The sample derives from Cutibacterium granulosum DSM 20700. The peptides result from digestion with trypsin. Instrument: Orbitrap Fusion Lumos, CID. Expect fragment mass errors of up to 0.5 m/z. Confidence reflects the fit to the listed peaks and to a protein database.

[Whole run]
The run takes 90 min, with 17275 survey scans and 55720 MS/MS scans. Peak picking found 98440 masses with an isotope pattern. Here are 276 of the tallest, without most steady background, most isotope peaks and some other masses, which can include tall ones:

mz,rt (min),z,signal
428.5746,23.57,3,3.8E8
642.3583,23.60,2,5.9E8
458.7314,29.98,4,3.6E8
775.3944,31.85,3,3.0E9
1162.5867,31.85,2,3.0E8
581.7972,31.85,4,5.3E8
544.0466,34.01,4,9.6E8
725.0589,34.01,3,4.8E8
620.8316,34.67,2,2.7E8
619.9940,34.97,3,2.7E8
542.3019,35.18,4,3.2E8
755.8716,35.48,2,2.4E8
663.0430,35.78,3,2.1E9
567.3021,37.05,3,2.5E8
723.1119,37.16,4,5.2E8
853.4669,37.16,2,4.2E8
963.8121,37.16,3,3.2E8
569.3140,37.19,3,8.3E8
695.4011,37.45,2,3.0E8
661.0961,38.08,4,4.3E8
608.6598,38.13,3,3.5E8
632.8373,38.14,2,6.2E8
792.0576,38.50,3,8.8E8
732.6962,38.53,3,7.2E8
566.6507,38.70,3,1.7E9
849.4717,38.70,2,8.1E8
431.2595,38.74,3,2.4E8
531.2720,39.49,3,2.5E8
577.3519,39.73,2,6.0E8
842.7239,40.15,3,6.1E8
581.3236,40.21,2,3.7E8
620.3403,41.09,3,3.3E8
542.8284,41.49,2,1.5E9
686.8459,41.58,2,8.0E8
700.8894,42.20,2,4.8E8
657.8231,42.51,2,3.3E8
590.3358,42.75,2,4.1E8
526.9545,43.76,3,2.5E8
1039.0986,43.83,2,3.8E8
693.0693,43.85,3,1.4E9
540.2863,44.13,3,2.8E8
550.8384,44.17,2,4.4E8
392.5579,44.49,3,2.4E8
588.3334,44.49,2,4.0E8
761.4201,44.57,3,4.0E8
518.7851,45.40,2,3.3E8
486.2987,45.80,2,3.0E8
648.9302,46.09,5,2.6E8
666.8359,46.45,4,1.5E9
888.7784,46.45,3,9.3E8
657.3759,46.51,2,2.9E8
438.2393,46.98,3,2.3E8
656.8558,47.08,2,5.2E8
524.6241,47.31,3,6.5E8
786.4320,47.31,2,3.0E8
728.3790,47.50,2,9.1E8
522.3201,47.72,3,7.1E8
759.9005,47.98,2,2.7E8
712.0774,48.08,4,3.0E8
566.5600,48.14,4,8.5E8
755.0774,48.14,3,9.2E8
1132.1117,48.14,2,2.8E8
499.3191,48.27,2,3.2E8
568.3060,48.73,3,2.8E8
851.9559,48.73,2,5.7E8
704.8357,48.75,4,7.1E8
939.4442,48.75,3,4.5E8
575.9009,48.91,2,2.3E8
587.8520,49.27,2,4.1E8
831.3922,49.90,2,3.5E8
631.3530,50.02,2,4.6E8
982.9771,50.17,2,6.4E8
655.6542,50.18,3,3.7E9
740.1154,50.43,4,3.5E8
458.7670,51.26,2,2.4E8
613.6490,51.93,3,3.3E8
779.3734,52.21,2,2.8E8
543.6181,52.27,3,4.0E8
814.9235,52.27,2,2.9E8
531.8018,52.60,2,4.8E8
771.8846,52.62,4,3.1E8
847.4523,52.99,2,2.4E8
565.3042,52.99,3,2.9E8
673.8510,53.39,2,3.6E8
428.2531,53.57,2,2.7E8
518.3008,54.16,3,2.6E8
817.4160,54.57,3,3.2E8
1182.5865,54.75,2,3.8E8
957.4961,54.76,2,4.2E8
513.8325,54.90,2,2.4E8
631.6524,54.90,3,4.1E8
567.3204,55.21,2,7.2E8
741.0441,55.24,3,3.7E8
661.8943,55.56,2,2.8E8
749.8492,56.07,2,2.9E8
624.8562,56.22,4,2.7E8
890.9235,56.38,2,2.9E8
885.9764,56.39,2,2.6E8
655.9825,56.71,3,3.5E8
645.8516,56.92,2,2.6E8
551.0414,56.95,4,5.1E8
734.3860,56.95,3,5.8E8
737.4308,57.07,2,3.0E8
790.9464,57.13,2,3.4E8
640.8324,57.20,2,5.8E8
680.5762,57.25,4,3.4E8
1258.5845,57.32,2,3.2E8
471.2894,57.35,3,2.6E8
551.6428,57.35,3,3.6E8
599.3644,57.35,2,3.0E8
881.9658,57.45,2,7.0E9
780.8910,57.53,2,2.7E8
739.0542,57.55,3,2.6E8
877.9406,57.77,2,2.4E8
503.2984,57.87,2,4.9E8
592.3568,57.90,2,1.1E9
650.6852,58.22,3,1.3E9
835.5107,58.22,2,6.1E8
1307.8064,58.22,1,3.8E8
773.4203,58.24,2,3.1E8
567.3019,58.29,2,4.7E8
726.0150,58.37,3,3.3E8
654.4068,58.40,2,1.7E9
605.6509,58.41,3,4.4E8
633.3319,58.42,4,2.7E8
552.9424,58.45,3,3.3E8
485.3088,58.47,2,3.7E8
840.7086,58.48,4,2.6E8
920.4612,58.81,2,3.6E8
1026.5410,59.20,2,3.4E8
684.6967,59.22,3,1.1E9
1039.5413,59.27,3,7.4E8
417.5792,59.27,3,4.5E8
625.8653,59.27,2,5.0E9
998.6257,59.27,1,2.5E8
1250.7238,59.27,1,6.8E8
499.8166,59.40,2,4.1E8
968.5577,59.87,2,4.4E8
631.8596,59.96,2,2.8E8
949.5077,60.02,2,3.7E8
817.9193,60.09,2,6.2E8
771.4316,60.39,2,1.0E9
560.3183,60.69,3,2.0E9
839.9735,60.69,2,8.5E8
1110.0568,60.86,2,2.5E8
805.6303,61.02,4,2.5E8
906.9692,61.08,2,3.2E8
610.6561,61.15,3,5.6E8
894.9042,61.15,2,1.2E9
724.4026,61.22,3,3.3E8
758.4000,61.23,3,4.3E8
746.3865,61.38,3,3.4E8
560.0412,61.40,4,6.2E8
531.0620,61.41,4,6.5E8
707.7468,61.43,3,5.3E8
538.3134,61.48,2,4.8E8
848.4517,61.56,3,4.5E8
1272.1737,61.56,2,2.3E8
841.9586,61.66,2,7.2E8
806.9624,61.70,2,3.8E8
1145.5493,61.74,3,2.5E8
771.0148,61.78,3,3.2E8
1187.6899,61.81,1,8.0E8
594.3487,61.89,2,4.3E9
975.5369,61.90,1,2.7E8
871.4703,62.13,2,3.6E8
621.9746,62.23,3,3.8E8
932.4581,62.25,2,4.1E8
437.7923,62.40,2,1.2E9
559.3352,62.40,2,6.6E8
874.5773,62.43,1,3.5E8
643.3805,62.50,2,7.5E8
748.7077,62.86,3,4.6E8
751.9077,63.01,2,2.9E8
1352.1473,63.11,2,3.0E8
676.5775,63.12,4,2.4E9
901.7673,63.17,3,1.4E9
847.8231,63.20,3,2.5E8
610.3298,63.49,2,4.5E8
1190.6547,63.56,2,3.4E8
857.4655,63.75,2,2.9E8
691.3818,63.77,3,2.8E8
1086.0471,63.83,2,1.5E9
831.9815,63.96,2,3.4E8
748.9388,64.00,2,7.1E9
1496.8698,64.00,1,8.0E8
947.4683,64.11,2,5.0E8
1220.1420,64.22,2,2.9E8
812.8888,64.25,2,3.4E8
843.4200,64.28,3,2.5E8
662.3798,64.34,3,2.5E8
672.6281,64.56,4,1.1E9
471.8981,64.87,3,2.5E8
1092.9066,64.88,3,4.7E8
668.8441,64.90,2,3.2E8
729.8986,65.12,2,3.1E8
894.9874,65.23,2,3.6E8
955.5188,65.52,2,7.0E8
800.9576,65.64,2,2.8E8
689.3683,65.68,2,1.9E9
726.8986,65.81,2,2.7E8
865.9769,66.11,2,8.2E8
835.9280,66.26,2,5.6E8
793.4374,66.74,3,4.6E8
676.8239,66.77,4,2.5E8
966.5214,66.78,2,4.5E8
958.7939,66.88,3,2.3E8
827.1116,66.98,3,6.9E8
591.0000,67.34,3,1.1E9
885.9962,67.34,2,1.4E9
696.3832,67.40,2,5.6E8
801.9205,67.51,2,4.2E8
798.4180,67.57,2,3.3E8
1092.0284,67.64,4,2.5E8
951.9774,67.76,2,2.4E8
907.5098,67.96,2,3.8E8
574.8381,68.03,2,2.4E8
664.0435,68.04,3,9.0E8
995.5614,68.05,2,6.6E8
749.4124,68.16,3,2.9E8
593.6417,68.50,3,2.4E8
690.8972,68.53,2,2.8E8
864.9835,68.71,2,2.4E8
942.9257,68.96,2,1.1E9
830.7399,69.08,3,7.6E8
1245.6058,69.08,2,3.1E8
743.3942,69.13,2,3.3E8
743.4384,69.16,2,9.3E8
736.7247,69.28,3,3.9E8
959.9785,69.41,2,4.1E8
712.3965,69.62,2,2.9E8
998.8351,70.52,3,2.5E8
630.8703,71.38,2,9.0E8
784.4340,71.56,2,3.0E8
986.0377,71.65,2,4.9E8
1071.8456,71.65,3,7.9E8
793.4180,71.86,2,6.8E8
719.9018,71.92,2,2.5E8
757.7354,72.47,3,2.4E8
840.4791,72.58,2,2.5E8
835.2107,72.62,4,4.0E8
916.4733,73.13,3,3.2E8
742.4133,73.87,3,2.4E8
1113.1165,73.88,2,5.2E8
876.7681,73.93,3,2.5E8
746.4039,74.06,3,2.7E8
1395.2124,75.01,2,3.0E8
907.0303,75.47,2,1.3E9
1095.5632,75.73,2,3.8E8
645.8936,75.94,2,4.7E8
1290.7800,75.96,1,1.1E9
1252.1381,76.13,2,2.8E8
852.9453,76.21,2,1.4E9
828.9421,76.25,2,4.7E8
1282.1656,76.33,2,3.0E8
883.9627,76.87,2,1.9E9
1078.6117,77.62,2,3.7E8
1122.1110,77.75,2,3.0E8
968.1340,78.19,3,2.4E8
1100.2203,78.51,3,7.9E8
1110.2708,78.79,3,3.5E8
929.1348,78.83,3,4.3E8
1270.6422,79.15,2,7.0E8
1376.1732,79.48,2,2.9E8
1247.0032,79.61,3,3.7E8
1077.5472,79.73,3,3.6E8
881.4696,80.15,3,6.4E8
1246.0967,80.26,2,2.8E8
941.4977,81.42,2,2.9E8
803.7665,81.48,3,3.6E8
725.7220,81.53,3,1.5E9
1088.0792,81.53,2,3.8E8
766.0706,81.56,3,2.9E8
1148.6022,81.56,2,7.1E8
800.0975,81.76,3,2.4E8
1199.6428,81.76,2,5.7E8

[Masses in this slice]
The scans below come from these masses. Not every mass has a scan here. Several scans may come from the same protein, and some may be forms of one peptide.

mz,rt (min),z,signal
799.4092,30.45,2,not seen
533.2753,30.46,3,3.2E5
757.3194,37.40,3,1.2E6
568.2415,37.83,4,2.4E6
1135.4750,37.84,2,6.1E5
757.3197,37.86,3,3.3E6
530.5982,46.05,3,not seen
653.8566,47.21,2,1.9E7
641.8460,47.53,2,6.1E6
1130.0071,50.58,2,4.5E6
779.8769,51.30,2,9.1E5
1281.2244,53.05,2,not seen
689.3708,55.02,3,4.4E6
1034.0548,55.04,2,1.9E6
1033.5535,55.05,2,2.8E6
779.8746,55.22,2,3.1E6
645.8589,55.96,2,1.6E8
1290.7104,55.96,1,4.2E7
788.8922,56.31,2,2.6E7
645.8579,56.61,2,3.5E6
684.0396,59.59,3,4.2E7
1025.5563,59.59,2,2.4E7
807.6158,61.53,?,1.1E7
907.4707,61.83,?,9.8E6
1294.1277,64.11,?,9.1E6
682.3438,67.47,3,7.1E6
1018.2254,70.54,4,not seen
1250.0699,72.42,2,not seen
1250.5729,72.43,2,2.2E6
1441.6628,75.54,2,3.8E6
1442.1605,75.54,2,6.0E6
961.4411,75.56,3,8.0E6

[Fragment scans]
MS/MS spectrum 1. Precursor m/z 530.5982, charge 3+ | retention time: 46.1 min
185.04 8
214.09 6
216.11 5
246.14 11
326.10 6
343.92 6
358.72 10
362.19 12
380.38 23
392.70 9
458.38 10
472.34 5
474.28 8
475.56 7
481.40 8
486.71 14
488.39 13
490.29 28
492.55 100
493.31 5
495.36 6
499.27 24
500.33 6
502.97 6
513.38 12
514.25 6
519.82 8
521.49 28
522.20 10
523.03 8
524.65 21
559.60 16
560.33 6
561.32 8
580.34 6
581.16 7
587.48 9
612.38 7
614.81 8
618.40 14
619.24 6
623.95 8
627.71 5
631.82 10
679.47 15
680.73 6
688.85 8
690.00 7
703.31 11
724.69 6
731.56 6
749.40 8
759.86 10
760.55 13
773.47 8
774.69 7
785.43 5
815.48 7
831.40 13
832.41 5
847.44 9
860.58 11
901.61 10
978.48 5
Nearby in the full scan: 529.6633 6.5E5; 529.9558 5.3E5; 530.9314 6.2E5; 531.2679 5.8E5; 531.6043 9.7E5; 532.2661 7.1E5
Rank 1: DPMKFPDFIHSQK
Conf.: very strong, 99%
Other contenders: none found
Peak labels: 185.04: a2; 326.10: b3-H2O; 358.72: b6 2+; 362.19: y3; 380.38: y6 2+; 472.34: b4; 492.55: y12 3+; 499.27: y4; 500.33: y4 isotope; 524.65: precursor-H2O 3+; 612.38: y5; 623.95: y10 2+; 831.40: b7; 832.41: b7 isotope; 978.48: b8

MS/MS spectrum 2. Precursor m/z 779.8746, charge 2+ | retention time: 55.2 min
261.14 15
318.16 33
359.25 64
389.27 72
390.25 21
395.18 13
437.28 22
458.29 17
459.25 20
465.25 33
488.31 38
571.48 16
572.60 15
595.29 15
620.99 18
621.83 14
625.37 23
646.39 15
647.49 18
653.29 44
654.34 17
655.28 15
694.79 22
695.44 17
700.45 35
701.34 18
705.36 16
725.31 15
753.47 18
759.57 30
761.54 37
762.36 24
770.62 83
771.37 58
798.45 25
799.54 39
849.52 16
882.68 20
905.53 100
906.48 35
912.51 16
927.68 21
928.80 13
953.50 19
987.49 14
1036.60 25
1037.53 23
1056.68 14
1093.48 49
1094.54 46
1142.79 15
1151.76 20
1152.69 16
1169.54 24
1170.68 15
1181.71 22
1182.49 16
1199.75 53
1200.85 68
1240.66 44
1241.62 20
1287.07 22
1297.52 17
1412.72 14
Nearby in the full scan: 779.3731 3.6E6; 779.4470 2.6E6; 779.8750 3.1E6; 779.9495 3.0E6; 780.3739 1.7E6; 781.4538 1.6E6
Rank 1: AVFFGMGSDGTVGANK via the M+1 peak
Conf.: strong, 90%
Other contenders: none found
Peak labels: 261.14: y2; 318.16: b3; 389.27: y4; 390.25: y4 isotope; 437.28: a4; 465.25: b4; 488.31: y5; 620.99: y13 2+; 625.37: a6; 646.39: y7; 653.29: b6; 654.34: b6 isotope; 761.54: y8; 770.62: precursor-H2O 2+; 905.53: y10; 906.48: y10 isotope; 912.51: b9; 1036.60: y11; 1093.48: y12; 1169.54: b12; 1170.68: b12 isotope; 1240.66: y13; 1241.62: y13 isotope; 1297.52: b14

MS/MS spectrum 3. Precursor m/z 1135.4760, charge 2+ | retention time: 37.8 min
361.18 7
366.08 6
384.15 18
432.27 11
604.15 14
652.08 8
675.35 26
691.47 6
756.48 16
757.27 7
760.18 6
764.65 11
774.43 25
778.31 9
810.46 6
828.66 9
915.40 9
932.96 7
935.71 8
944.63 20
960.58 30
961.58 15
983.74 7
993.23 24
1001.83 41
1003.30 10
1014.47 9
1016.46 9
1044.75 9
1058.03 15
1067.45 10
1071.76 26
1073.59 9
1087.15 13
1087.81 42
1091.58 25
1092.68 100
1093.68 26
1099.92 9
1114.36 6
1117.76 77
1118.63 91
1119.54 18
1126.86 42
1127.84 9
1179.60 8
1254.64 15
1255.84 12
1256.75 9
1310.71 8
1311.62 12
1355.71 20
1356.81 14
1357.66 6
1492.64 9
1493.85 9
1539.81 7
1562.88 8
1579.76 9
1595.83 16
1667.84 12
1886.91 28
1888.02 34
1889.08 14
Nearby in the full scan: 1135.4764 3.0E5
Rank 1: HMN[Deamidated]GYSSHTYMWVNEAGER
Conf.: strong, 95%
Other contenders: none found
Peak labels: 361.18: y3; 366.08: b3-H2O; 384.15: b3; 432.27: y4; 604.15: b5; 675.35: y6; 691.47: b6; 756.48: y7-H2O; 774.43: y7; 778.31: b7; 915.40: b8; 960.58: y8; 961.58: y8 isotope; 1001.83: y17 2+; 1016.46: b9; 1058.03: y18-H2O 2+; 1073.59: y9-H2O; 1091.58: y9; 1126.86: precursor-H2O 2+; 1179.60: b10; 1254.64: y10; 1310.71: b11; 1355.71: y11; 1356.81: y11 isotope; 1492.64: y12; 1579.76: y13; 1595.83: b13; 1886.91: y16; 1888.02: y16 isotope

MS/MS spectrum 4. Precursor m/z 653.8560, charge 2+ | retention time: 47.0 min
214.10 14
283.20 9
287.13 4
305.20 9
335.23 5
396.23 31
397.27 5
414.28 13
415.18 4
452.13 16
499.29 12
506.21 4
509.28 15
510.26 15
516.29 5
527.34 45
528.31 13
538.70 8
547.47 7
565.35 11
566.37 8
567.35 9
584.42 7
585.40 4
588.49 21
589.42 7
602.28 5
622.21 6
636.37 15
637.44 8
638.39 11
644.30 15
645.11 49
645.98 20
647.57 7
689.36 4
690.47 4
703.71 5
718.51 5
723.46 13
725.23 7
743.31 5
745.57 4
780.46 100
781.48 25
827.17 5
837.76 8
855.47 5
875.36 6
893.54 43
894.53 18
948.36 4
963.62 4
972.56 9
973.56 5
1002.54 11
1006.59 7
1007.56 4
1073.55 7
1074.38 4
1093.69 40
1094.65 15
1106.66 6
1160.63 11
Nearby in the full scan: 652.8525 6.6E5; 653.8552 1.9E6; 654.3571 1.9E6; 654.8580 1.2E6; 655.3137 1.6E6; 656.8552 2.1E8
Rank 1: NVSLLGASLM[Oxidation]ASK
Conf.: very strong, 99%
Other contenders: none found
Peak labels: 214.10: b2; 283.20: b3-H2O; 287.13: y3-H2O; 305.20: y3; 396.23: b4-H2O; 414.28: b4; 415.18: b4 isotope; 452.13: y4; 499.29: a5; 509.28: b5-H2O; 527.34: b5; 528.31: b5 isotope; 565.35: y5; 567.35: b6-NH3; 584.42: b6; 638.39: b7-NH3; 645.11: precursor-H2O 2+; 723.46: y7; 780.46: y8; 781.48: y8 isotope; 855.47: b9; 893.54: y9; 894.53: y9 isotope; 1002.54: b10; 1006.59: y10; 1007.56: y10 isotope; 1073.55: b11; 1074.38: b11 isotope; 1093.69: y11; 1094.65: y11 isotope; 1160.63: b12

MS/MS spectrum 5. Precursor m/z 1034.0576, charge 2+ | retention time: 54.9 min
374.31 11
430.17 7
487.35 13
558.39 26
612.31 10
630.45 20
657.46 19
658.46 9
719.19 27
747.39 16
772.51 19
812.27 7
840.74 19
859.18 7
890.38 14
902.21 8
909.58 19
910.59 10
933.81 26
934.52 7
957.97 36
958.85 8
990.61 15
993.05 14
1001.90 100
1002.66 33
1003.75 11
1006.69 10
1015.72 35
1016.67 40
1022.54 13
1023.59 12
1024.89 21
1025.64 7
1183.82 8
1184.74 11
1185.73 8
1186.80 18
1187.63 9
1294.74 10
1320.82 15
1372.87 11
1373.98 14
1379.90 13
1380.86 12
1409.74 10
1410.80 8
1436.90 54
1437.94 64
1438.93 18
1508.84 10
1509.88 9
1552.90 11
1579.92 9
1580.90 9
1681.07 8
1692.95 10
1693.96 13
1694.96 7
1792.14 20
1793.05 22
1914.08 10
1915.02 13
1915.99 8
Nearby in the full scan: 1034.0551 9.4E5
Rank 1: SLSVGADGPLM[Oxidation]LHDVALVQK via the M+1 peak
Conf.: very strong, 99%
Other contenders: none found
Peak labels: 374.31: y3; 487.35: y4; 558.39: y5; 612.31: b7-H2O; 630.45: b7; 657.46: y6; 658.46: y6 isotope; 719.19: y13 2+; 772.51: y7; 812.27: y15 2+; 840.74: y16 2+; 909.58: y8; 910.59: y8 isotope; 933.81: y18 2+; 1022.54: y9; 1024.89: precursor-H2O 2+; 1294.74: b13; 1379.90: y12; 1380.86: y12 isotope; 1409.74: b14; 1410.80: b14 isotope; 1436.90: y13; 1508.84: b15; 1509.88: b15 isotope; 1579.92: b16; 1580.90: b16 isotope; 1692.95: b17; 1693.96: b17 isotope; 1792.14: b18; 1793.05: b18 isotope

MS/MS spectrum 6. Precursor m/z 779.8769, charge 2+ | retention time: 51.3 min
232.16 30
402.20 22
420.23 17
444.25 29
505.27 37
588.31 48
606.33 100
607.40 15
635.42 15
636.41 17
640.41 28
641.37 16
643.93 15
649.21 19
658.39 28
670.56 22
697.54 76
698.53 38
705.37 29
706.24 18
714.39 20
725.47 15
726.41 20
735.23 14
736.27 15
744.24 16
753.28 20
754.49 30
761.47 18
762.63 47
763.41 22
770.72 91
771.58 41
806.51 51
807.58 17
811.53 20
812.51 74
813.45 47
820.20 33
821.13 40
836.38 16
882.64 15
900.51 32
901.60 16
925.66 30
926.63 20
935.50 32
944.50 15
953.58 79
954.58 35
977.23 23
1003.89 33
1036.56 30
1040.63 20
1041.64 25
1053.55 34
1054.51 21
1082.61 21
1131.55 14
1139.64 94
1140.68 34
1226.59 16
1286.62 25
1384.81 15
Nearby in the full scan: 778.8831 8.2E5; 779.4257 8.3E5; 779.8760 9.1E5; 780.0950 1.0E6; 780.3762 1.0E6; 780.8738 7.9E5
Rank 1: GSGAFGEFTVTGDVSK
Conf.: very strong, 99%
Other contenders: none found
Peak labels: 402.20: b5-H2O; 420.23: b5; 505.27: y5; 588.31: b7-H2O; 606.33: b7 or y6; 643.93: y12 2+; 670.56: y13-H2O 2+; 705.37: y7; 753.28: b8; 770.72: precursor-H2O 2+; 806.51: y8; 807.58: y8 isotope; 836.38: b9-H2O; 935.50: b10-H2O; 953.58: y9; 954.58: y9 isotope; 1036.56: b11-H2O; 1082.61: y10; 1139.64: y11; 1140.68: y11 isotope; 1226.59: b13; 1286.62: y12

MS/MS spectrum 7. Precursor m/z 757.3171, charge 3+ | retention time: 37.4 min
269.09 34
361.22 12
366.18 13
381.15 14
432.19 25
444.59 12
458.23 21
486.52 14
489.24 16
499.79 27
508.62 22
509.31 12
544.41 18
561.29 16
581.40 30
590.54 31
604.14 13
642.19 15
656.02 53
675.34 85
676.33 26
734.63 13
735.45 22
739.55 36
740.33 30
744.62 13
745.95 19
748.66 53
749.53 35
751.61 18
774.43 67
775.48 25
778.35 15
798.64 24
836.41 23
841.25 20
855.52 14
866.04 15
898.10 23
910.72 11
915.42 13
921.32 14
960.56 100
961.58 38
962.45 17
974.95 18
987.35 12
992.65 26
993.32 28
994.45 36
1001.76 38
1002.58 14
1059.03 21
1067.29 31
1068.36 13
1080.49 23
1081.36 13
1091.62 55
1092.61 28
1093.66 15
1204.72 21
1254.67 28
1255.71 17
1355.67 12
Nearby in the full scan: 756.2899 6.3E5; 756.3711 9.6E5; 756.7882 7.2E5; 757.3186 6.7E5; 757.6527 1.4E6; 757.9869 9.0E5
The same neutral mass as scan 3, at another charge and at about the same time. Shared peaks include scan 3's y4, y6, y7, y8, y9, y10, y11 and y17 2+.
Rank 1: HMN[Deamidated]GYSSHTYMWVNEAGER
Conf.: strong, 95%
Other contenders: none found
Peak labels: 269.09: b2; 361.22: y3; 366.18: b3-H2O; 432.19: y4; 458.23: b8 2+; 499.79: b9-H2O 2+ or b12 3+; 508.62: b9 2+; 561.29: y5; 581.40: b10-H2O 2+; 590.54: b10 2+; 604.14: b5; 656.02: b11 2+; 675.34: y6; 676.33: y6 isotope; 748.66: b12 2+; 751.61: precursor-H2O 3+; 774.43: y7; 775.48: y7 isotope; 778.35: b7; 798.64: b13 2+; 855.52: b14 2+; 915.42: b8 or y15 2+; 960.56: y8; 961.58: y8 isotope; 974.95: b17-H2O 2+; 992.65: y17-H2O 2+; 1001.76: y17 2+; 1067.29: y18 2+; 1091.62: y9; 1092.61: y9 isotope; 1254.67: y10; 1255.71: y10 isotope; 1355.67: y11

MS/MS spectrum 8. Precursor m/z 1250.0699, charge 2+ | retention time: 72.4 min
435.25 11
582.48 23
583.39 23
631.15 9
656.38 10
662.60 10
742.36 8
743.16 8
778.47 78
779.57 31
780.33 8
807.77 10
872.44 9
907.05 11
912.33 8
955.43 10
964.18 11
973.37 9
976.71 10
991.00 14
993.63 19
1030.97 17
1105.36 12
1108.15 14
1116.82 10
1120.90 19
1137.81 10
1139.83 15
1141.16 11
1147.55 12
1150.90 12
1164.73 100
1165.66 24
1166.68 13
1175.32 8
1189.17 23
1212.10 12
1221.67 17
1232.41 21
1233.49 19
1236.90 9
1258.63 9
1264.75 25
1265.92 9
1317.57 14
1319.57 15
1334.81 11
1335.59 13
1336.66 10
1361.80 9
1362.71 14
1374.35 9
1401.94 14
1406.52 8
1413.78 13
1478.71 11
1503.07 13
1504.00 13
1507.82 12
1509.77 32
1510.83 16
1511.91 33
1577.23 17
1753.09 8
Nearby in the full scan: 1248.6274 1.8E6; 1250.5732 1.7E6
Rank 1: FYTDEGNYDMVGNNTPVFFIR
Conf.: strong, 90%
Other contenders: none found
Peak labels: 435.25: y3; 582.48: y4; 656.38: b5; 778.47: y6; 779.57: y6 isotope; 973.37: b8-NH3; 993.63: y8; 1105.36: b9; 1147.55: y10-NH3; 1164.73: y10; 1165.66: y10 isotope; 1317.57: b11-H2O; 1335.59: b11; 1336.66: b11 isotope; 1509.77: y13; 1510.83: y13 isotope

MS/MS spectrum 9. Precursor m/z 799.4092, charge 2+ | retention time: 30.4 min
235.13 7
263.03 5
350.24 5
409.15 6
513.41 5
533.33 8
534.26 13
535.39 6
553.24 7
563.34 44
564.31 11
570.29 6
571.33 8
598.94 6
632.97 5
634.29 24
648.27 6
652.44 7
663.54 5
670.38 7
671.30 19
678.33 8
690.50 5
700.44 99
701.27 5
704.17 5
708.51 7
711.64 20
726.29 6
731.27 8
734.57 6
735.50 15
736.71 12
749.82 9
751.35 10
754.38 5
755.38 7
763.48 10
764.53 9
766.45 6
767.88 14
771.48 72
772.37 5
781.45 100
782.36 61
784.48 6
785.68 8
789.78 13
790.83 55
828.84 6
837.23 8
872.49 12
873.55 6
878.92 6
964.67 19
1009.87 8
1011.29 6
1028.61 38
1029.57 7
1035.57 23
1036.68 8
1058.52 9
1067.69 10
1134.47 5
Rank 1: GADLNVGVTHAPYQR
Conf.: very strong, 99%
Other contenders: none found
Peak labels: 553.24: b6-NH3; 563.34: y4; 564.31: y4 isotope; 570.29: b6; 634.29: y5; 708.51: b8-H2O; 735.50: y13 2+; 754.38: y6-NH3; 771.48: y6; 772.37: y6 isotope; 790.83: precursor-H2O 2+; 872.49: y7; 873.55: y7 isotope; 964.67: b10; 1028.61: y9; 1029.57: y9 isotope; 1035.57: b11; 1036.68: b11 isotope

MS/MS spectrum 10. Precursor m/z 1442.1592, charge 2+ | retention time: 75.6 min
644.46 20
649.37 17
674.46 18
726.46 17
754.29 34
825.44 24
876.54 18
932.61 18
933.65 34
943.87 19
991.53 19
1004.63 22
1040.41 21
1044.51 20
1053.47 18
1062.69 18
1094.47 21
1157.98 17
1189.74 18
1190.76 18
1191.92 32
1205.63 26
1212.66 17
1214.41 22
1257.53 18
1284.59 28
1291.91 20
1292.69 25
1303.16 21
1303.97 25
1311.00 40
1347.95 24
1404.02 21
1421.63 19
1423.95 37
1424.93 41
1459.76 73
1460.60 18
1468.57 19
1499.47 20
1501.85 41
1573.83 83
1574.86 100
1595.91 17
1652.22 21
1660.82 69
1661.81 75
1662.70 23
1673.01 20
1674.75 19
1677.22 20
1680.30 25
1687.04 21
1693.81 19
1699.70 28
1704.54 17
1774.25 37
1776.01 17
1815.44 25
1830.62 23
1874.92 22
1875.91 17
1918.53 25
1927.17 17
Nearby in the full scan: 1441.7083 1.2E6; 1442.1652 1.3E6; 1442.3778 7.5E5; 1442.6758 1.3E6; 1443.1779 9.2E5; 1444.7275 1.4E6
Rank 1: NMQWDFWTLSPESAHQVAYLMGDR via the M+1 peak
Conf.: strong, 90%
Other contenders: none found
Peak labels: 674.46: y12 2+; 754.29: y6; 825.44: y7; 991.53: b7-NH3; 1189.74: y10; 1205.63: b9-NH3; 1292.69: b10-NH3; 1573.83: y14; 1574.86: y14 isotope; 1660.82: y15; 1661.81: y15 isotope; 1693.81: b14; 1774.25: y16; 1874.92: y17; 1875.91: y17 isotope

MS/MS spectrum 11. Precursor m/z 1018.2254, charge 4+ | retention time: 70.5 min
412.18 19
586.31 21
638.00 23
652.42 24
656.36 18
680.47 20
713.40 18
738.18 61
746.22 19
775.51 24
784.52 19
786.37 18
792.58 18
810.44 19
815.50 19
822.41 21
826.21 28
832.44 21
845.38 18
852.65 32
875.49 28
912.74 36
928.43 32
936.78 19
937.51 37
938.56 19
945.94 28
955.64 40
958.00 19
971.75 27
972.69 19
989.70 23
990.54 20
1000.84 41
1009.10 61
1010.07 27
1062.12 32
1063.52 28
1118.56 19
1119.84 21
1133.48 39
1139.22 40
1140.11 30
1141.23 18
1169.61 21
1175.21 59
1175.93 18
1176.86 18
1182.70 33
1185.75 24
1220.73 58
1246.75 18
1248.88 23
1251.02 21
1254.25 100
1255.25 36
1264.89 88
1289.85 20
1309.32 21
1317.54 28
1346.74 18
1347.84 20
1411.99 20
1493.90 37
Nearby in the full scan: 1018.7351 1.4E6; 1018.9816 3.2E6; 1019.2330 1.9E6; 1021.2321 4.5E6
Rank 1: FYTDEGNYDMVGNNTPVFFIRDPMKFPDFIHSQK
Conf.: strong, 90%
Other contenders: none found
Peak labels: 412.18: b3; 656.36: b5; 713.40: b6; 738.18: y12 2+; 912.74: y23 3+; 1118.56: y9; 1139.22: y29 3+; 1175.21: y19 2+; 1246.75: y10; 1254.25: y32 3+; 1317.54: b11-H2O

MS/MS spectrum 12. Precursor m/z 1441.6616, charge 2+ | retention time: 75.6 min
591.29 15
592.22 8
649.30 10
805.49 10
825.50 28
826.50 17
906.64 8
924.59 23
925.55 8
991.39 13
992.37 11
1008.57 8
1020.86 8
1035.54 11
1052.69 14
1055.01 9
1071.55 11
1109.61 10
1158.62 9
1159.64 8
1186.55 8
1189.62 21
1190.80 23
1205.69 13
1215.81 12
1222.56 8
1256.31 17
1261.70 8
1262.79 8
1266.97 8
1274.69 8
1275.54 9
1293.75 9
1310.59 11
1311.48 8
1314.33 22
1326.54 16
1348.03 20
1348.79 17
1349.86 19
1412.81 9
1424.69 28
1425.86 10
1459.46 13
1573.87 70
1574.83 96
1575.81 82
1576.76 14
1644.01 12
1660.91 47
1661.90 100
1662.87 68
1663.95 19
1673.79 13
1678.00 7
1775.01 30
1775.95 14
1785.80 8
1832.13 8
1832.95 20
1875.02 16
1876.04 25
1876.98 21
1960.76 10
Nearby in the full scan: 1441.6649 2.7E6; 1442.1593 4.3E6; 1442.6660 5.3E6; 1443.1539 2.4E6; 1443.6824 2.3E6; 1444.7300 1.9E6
Rank 1: NMQWDFWTLSPESAHQVAYLMGDR
Conf.: strong, 90%
Other contenders: none found
Peak labels: 591.29: y5; 805.49: b6-NH3; 825.50: y7; 826.50: y7 isotope; 906.64: y8-H2O; 924.59: y8; 925.55: y8 isotope; 991.39: b7-NH3; 1008.57: b7; 1035.54: y9-NH3; 1052.69: y9; 1109.61: b8; 1189.62: y10; 1205.69: b9-NH3; 1222.56: b9; 1573.87: y14; 1660.91: y15; 1875.02: y17

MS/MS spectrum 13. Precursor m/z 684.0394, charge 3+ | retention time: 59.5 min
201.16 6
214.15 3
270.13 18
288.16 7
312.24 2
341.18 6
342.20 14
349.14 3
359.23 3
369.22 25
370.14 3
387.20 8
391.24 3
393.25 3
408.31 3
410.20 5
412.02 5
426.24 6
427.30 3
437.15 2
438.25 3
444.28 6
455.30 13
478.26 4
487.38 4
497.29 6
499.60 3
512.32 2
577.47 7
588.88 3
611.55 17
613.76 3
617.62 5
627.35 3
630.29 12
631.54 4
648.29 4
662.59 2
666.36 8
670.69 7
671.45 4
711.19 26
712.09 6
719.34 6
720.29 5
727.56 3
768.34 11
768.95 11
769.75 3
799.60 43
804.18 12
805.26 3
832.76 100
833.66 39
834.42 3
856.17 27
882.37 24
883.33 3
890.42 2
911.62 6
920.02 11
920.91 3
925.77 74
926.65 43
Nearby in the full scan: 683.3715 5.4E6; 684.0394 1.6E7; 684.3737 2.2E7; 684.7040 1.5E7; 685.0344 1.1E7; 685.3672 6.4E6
Rank 1: SLSVGADGPLMLHDVALVQK
Conf.: strong, 90%
Other contenders: none found
Peak labels: 201.16: b2; 270.13: b3-H2O; 288.16: b3; 369.22: b4-H2O; 370.14: b4-H2O isotope; 387.20: b4; 426.24: b5-H2O; 444.28: b5; 455.30: y8 2+ or y12 3+; 487.38: y4; 497.29: b6-H2O; 577.47: y10 2+; 630.29: b7; 711.19: y13 2+; 768.34: y14 2+; 804.18: y15 2+; 832.76: y16 2+; 882.37: y17 2+; 925.77: y18 2+

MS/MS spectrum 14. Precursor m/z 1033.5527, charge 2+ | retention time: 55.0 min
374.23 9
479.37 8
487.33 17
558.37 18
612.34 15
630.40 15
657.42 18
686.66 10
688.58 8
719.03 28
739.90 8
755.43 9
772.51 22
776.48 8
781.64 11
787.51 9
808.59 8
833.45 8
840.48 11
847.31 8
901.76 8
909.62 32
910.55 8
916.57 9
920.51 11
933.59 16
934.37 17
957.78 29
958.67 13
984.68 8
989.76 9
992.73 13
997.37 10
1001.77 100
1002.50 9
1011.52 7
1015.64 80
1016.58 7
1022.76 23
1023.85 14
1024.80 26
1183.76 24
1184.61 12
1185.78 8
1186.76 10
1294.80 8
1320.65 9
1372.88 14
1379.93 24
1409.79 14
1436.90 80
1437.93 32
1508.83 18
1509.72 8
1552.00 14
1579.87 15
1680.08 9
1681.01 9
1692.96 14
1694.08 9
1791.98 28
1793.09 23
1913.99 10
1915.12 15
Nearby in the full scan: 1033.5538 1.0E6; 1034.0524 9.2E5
Against scan 13, the neutral mass is about 15.99 Da heavier. The peaks in common include scan 13's b7. Shifted by that mass, divided by the ion's charge: that scan's y13 2+ to 719.03, y14 2+ to 776.48, y16 2+ to 840.48, y18 2+ to 933.59.
Rank 1: SLSVGADGPLM[Oxidation]LHDVALVQK
Conf.: very strong, 99%
Other contenders: none found
Peak labels: 374.23: y3; 487.33: y4 or a6; 558.37: y5; 612.34: b7-H2O; 630.40: b7; 657.42: y6; 719.03: y13 2+; 772.51: y7; 776.48: y14 2+; 840.48: y16 2+; 847.31: b17 2+; 909.62: y8; 910.55: y8 isotope; 933.59: y18 2+; 1022.76: y9; 1023.85: y9 isotope; 1024.80: precursor-H2O 2+; 1294.80: b13; 1379.93: y12; 1409.79: b14; 1436.90: y13; 1437.93: y13 isotope; 1508.83: b15; 1509.72: b15 isotope; 1552.00: y14; 1579.87: b16; 1680.08: y16; 1681.01: y16 isotope; 1692.96: b17; 1694.08: b17 isotope; 1791.98: b18; 1793.09: b18 isotope

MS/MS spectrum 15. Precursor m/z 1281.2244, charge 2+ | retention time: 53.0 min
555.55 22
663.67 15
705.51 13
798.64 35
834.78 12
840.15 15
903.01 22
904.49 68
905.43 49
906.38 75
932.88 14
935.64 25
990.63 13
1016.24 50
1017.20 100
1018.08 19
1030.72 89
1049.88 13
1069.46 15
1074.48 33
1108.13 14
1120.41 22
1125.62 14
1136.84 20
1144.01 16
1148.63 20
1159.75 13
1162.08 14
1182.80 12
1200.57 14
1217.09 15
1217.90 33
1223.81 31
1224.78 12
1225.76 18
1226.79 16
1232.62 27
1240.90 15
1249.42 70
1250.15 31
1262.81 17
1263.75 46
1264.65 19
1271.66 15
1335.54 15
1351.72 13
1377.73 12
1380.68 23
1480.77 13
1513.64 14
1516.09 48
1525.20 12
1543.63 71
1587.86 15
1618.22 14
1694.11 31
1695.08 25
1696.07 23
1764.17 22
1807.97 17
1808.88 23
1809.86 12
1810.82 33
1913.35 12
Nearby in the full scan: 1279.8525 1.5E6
Rank 1: LGASVVATTM[Oxidation]VPHVIASIPDKTLPK
Conf.: strong, 90%
Other contenders: none found
Peak labels: 798.64: y7; 1069.46: y10; 1125.62: b12-H2O; 1159.75: b23 2+; 1182.80: y11; 1351.72: a14; 1516.09: y14; 1764.17: b18

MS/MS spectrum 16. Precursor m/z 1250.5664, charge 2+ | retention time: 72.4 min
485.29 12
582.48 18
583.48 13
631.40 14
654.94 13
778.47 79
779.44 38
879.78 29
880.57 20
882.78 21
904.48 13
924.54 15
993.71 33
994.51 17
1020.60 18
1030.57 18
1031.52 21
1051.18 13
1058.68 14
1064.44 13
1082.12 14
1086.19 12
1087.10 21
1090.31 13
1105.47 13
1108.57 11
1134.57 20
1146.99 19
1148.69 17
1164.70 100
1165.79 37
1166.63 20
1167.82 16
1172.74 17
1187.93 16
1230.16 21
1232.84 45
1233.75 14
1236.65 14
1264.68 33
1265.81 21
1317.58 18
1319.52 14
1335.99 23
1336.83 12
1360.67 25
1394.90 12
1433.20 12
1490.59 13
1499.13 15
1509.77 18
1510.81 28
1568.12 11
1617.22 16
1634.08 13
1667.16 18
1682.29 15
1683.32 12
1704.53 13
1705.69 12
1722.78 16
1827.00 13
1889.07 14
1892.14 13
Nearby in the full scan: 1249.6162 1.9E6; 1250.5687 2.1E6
Compared with scan 8, this peptide measures about 0.99 Da heavier. The peaks in common include scan 8's b9, y4, y6 and y8.
Rank 1: FYTDEGNYDMVGN[Deamidated]NTPVFFIR
Conf.: weak, 55%
Other contenders: FYTDEGNYDMVGNN[Deamidated]TPVFFIR (very weak, 30%)
Peak labels (first sequence): 582.48: y4; 778.47: y6; 779.44: y6 isotope; 879.78: y7; 993.71: y8; 994.51: y8 isotope; 1105.47: b9; 1108.57: y9; 1148.69: y10-NH3; 1236.65: b10; 1264.68: y11; 1265.81: y11 isotope; 1317.58: b11-H2O; 1490.59: b13-NH3; 1510.81: y13; 1722.78: b15; 1827.00: y16-H2O

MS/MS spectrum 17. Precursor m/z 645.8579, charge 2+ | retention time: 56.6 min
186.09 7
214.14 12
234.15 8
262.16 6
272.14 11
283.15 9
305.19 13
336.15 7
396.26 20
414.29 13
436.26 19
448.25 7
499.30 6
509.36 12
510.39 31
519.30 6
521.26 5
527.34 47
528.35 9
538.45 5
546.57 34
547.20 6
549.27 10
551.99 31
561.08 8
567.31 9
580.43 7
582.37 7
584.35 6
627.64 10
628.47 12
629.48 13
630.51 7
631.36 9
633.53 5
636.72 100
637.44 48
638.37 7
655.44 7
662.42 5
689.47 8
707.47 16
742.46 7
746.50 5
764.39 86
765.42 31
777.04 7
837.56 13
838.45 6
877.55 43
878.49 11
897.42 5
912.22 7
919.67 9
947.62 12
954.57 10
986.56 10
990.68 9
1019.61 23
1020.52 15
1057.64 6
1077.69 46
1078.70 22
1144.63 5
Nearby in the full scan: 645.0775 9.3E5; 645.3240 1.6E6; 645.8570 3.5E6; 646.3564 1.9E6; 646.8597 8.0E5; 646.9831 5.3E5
Against scan 4, the neutral mass is about 16.00 Da lighter. Recurring here: that scan's b2, b4, b5, b6 and y3. Shifted by that mass: scan 4's b10 to 986.56, b11 to 1057.64, b12 to 1144.63, y4 to 436.26, y5 to 549.27.
Rank 1: NVSLLGASLMASK
Conf.: very strong, 99%
Other contenders: none found
Peak labels: 186.09: a2; 214.14: b2; 234.15: y2; 283.15: b3-H2O; 305.19: y3; 396.26: b4-H2O; 414.29: b4; 436.26: y4; 499.30: a5; 509.36: b5-H2O; 510.39: b5-NH3; 527.34: b5; 528.35: b5 isotope; 549.27: y5; 567.31: b6-NH3; 584.35: b6; 636.72: precursor-H2O 2+; 655.44: b7; 689.47: y7-H2O; 707.47: y7; 742.46: b8; 746.50: y8-H2O; 764.39: y8; 765.42: y8 isotope; 837.56: b9-H2O; 877.55: y9; 878.49: y9 isotope; 986.56: b10; 990.68: y10; 1057.64: b11; 1077.69: y11; 1078.70: y11 isotope; 1144.63: b12

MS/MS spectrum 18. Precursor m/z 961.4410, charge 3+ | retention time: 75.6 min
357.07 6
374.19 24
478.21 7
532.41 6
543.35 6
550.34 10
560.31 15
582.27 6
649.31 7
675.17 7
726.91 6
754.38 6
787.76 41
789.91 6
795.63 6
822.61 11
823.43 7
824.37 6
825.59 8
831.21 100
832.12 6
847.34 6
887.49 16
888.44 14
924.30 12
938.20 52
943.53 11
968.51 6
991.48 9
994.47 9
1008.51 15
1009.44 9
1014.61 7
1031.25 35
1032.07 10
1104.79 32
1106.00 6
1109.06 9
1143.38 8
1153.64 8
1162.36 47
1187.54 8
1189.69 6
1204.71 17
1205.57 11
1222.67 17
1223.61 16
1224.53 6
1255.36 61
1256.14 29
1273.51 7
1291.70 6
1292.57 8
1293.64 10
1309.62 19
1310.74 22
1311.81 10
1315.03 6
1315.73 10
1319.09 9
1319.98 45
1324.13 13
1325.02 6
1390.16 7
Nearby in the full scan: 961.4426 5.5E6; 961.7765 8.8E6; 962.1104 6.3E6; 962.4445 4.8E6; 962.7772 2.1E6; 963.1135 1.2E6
The same neutral mass as scan 12, at another charge and at about the same time. Recurring here: scan 12's b7, b9, y7 and y10.
Rank 1: NMQWDFWTLSPESAHQVAYLMGDR
Conf.: very strong, 99%
Other contenders: none found
Peak labels: 374.19: b3; 478.21: y4; 543.35: b4-NH3; 560.31: b4; 754.38: y6; 787.76: y14 2+; 825.59: y7; 831.21: y15 2+; 847.34: b14 2+; 887.49: y16 2+; 938.20: y17 2+; 991.48: b7-NH3; 1008.51: b7; 1009.44: b7 isotope; 1031.25: y18 2+; 1104.79: y19 2+; 1162.36: y20 2+; 1189.69: y10; 1222.67: b9; 1223.61: b9 isotope; 1255.36: y21 2+; 1291.70: b10-H2O; 1292.57: b10-NH3; 1309.62: b10; 1319.09: y22 2+

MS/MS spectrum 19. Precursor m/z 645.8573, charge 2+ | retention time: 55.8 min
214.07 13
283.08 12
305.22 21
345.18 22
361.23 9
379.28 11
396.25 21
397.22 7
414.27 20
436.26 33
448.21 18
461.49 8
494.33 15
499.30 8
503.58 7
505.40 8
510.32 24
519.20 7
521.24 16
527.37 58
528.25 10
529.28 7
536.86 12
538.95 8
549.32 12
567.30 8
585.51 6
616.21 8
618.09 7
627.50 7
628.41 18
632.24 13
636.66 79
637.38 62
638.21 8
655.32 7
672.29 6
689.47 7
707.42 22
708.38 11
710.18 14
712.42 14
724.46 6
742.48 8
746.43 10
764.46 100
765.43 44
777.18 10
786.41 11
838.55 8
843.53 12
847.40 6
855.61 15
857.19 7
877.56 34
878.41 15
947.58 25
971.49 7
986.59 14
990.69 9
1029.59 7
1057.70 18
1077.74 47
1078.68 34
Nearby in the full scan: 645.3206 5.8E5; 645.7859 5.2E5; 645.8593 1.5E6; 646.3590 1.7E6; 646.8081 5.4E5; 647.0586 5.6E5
The same precursor as scan 17. The peaks in common include scan 17's y3, y4, y5, y7, y8, y9, y10 and y11.
Rank 1: NVSLLGASLMASK
Conf.: very strong, 99%
Other contenders: none found
Peak labels: 214.07: b2; 305.22: y3; 396.25: b4-H2O; 414.27: b4; 436.26: y4; 499.30: a5; 510.32: b5-NH3; 527.37: b5; 528.25: b5 isotope; 549.32: y5; 567.30: b6-NH3; 627.50: a7; 636.66: precursor-H2O 2+; 655.32: b7; 689.47: y7-H2O; 707.42: y7; 708.38: y7 isotope; 724.46: b8-H2O; 742.48: b8; 746.43: y8-H2O; 764.46: y8; 765.43: y8 isotope; 838.55: b9-NH3; 855.61: b9; 877.56: y9; 878.41: y9 isotope; 986.59: b10; 990.69: y10; 1029.59: a11; 1057.70: b11; 1077.74: y11; 1078.68: y11 isotope

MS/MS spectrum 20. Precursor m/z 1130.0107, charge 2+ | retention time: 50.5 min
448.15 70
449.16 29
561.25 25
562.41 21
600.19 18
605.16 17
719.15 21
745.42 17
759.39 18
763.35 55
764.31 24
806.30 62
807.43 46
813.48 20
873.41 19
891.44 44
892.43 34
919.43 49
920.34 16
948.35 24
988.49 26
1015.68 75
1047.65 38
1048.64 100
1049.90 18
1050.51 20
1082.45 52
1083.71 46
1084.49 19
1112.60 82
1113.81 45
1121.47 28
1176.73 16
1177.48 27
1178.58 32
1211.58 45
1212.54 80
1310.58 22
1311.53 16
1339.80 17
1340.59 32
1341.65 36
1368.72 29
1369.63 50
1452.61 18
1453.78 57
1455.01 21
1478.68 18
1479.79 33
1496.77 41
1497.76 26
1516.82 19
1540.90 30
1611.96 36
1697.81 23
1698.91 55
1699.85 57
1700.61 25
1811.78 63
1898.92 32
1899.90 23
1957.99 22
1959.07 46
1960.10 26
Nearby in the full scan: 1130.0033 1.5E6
Rank 1: YHFISDQGVEYLSN[Deamidated]EDADR
Conf.: moderate, 80%
Other contenders: YHFISDQGVEYLSNEDADR via the M+1 peak (very weak, 5%); anything else (very weak, 15%)
Peak labels (first sequence): 448.15: b3; 449.16: b3 isotope; 561.25: b4; 605.16: y5; 745.42: b6-H2O; 763.35: b6; 764.31: b6 isotope; 873.41: b7-H2O; 891.44: b7; 948.35: b8; 1047.65: b9; 1048.64: y18 2+; 1083.71: y9; 1176.73: b10; 1212.54: y10; 1339.80: b11; 1368.72: y12; 1452.61: b12; 1478.68: y13-H2O; 1496.77: y13; 1497.76: y13 isotope; 1611.96: y14; 1698.91: y15; 1699.85: y15 isotope; 1811.78: y16; 1898.92: b16; 1899.90: b16 isotope; 1959.07: y17; 1960.10: y17 isotope

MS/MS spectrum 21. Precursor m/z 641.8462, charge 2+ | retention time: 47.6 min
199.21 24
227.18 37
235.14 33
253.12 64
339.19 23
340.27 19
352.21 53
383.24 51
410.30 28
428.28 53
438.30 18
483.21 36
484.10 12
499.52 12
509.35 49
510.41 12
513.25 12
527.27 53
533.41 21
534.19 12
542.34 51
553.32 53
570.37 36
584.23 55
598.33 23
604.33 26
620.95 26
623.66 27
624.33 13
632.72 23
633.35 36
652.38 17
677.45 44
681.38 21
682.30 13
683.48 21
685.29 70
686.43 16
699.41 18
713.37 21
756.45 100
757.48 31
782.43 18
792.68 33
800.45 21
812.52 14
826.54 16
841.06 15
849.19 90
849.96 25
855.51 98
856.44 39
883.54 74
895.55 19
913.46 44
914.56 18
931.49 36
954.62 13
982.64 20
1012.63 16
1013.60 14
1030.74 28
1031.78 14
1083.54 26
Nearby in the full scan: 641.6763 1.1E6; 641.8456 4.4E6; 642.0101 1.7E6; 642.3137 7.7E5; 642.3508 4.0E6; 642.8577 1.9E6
Rank 1: LGASVVATTMVPH
Conf.: very strong, 99%
Other contenders: none found
Peak labels: 235.14: y2-H2O; 253.12: y2; 352.21: y3; 410.30: b5-H2O; 428.28: b5; 483.21: y4; 484.10: y4 isotope; 527.27: b6; 584.23: y5; 598.33: b7; 632.72: precursor-H2O 2+; 681.38: b8-H2O; 685.29: y6; 686.43: y6 isotope; 699.41: b8; 756.45: y7; 757.48: y7 isotope; 782.43: b9-H2O; 800.45: b9; 855.51: y8; 856.44: y8 isotope; 913.46: b10-H2O; 914.56: b10-H2O isotope; 931.49: b10; 954.62: y9; 1012.63: b11-H2O

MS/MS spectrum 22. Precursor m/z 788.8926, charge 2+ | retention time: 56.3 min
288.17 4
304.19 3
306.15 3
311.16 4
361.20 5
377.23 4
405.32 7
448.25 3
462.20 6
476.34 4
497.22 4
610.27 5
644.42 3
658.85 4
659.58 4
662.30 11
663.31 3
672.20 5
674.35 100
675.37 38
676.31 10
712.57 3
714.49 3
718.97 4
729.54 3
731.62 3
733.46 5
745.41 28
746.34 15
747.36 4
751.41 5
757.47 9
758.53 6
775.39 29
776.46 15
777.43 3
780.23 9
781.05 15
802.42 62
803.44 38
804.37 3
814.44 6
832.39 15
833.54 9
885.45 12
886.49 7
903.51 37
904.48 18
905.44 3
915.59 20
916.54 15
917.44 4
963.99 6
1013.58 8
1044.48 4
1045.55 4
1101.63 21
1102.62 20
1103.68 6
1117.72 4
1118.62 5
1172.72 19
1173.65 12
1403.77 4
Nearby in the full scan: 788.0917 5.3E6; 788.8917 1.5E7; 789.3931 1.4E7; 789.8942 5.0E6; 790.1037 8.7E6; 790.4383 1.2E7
Rank 1: FSAVAGELGAPDTWR
Conf.: very strong, 99%
Other contenders: none found
Peak labels: 288.17: b3-H2O; 306.15: b3; 361.20: y2; 377.23: a4; 405.32: b4; 448.25: a5; 462.20: y3; 476.34: b5; 644.42: b7-H2O; 662.30: b7; 663.31: b7 isotope; 674.35: y5; 675.37: y5 isotope; 745.41: y6; 746.34: y6 isotope; 757.47: b8-H2O; 758.53: b8-H2O isotope; 775.39: b8; 776.46: b8 isotope; 780.23: precursor-H2O 2+; 802.42: y7; 803.44: y7 isotope; 814.44: b9-H2O; 832.39: b9; 833.54: b9 isotope; 885.45: b10-H2O; 903.51: b10; 904.48: b10 isotope; 915.59: y8; 916.54: y8 isotope; 1044.48: y9; 1101.63: y10; 1172.72: y11; 1173.65: y11 isotope

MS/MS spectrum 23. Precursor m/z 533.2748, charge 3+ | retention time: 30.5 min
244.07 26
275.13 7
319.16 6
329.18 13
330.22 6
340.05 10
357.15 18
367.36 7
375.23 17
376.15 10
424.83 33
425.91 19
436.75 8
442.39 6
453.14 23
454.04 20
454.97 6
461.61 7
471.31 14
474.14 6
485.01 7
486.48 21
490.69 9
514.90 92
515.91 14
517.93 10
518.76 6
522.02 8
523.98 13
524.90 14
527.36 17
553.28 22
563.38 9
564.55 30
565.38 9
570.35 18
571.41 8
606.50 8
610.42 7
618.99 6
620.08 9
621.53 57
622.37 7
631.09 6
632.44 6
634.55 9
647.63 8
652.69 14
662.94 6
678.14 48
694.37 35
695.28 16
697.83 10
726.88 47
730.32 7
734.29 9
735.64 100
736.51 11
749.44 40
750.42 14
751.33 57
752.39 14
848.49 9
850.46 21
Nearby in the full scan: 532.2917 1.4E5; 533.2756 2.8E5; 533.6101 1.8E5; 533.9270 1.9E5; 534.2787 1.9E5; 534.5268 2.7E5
The same neutral mass as scan 9, at another charge and at about the same time. The peaks in common include scan 9's b6, y4 and y13 2+.
Rank 1: GADLNVGVTHAPYQR
Conf.: very strong, 99%
Other contenders: none found
Peak labels: 244.07: b3; 329.18: a4; 357.15: b4; 436.75: y7 2+; 453.14: b5-H2O; 471.31: b5; 486.48: y8 2+; 514.90: y9 2+; 527.36: precursor-H2O 3+; 553.28: b6-NH3; 563.38: y4; 564.55: y10 2+; 570.35: b6; 571.41: b6 isotope; 621.53: y11 2+; 678.14: y12 2+; 735.64: y13 2+

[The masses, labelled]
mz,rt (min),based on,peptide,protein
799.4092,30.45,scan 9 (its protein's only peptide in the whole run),GADLNVGVTHAPYQR,Phosphoesterase (U1EYU3) (rests on one peptide)
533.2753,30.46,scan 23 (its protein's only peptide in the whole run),GADLNVGVTHAPYQR,Phosphoesterase (U1EYU3) (rests on one peptide)
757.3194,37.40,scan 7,HMN[Deamidated]GYSSHTYMWVNEAGER,Catalase (U1GMU8)
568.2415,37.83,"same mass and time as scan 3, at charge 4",HMN[Deamidated]GYSSHTYMWVNEAGER,Catalase (U1GMU8)
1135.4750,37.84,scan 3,HMN[Deamidated]GYSSHTYMWVNEAGER,Catalase (U1GMU8)
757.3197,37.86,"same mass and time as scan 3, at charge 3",HMN[Deamidated]GYSSHTYMWVNEAGER,Catalase (U1GMU8)
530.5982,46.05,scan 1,DPMKFPDFIHSQK,Catalase (U1GMU8)
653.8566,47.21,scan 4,NVSLLGASLM[Oxidation]ASK,DoxX family protein (U1FE81)
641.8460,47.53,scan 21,LGASVVATTMVPH,DoxX family protein (U1FE81)
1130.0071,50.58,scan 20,YHFISDQGVEYLSN[Deamidated]EDADR (uncertain),Catalase (U1GMU8)
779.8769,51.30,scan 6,GSGAFGEFTVTGDVSK,Catalase (U1GMU8)
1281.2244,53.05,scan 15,LGASVVATTM[Oxidation]VPHVIASIPDKTLPK,DoxX family protein (U1FE81)
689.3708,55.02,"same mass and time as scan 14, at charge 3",SLSVGADGPLM[Oxidation]LHDVALVQK,Catalase (U1GMU8)
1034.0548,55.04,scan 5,SLSVGADGPLM[Oxidation]LHDVALVQK via the M+1 peak,Catalase (U1GMU8)
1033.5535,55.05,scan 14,SLSVGADGPLM[Oxidation]LHDVALVQK,Catalase (U1GMU8)
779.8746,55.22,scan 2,AVFFGMGSDGTVGANK via the M+1 peak,Pyruvate-flavodoxin oxidoreductase (A0A9X5R0A4)
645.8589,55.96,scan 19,NVSLLGASLMASK,DoxX family protein (U1FE81)
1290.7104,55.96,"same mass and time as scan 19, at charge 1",NVSLLGASLMASK,DoxX family protein (U1FE81)
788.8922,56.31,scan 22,FSAVAGELGAPDTWR,Catalase (U1GMU8)
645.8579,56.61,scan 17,NVSLLGASLMASK,DoxX family protein (U1FE81)
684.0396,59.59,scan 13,SLSVGADGPLMLHDVALVQK,Catalase (U1GMU8)
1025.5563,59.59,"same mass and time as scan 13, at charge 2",SLSVGADGPLMLHDVALVQK,Catalase (U1GMU8)
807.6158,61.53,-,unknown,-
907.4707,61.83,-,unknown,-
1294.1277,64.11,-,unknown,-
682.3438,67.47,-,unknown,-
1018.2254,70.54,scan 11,FYTDEGNYDMVGNNTPVFFIRDPMKFPDFIHSQK,Catalase (U1GMU8)
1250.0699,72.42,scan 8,FYTDEGNYDMVGNNTPVFFIR,Catalase (U1GMU8)
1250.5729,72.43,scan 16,FYTDEGNYDMVGN[Deamidated]NTPVFFIR (uncertain),Catalase (U1GMU8)
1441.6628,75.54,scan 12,NMQWDFWTLSPESAHQVAYLMGDR,Catalase (U1GMU8)
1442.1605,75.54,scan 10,NMQWDFWTLSPESAHQVAYLMGDR via the M+1 peak,Catalase (U1GMU8)
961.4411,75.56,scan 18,NMQWDFWTLSPESAHQVAYLMGDR,Catalase (U1GMU8)

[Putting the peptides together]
- Scans 1, 3, 5, 6, 7, 8, 10, 11, 12, 13, 14, 16, 18, 20 and 22: 9 peptides of Catalase (H641_01728, U1GMU8). These scans cover residues 23-42, 60-75, 94-108, 117-150, 161-184, 192-210 and 215-233 of its 483 residues.
- Scans 4, 15, 17, 19 and 21: 3 peptides of DoxX family protein (H641_02078, U1FE81). These scans cover residues 86-110 and 123-135 of its 202 residues.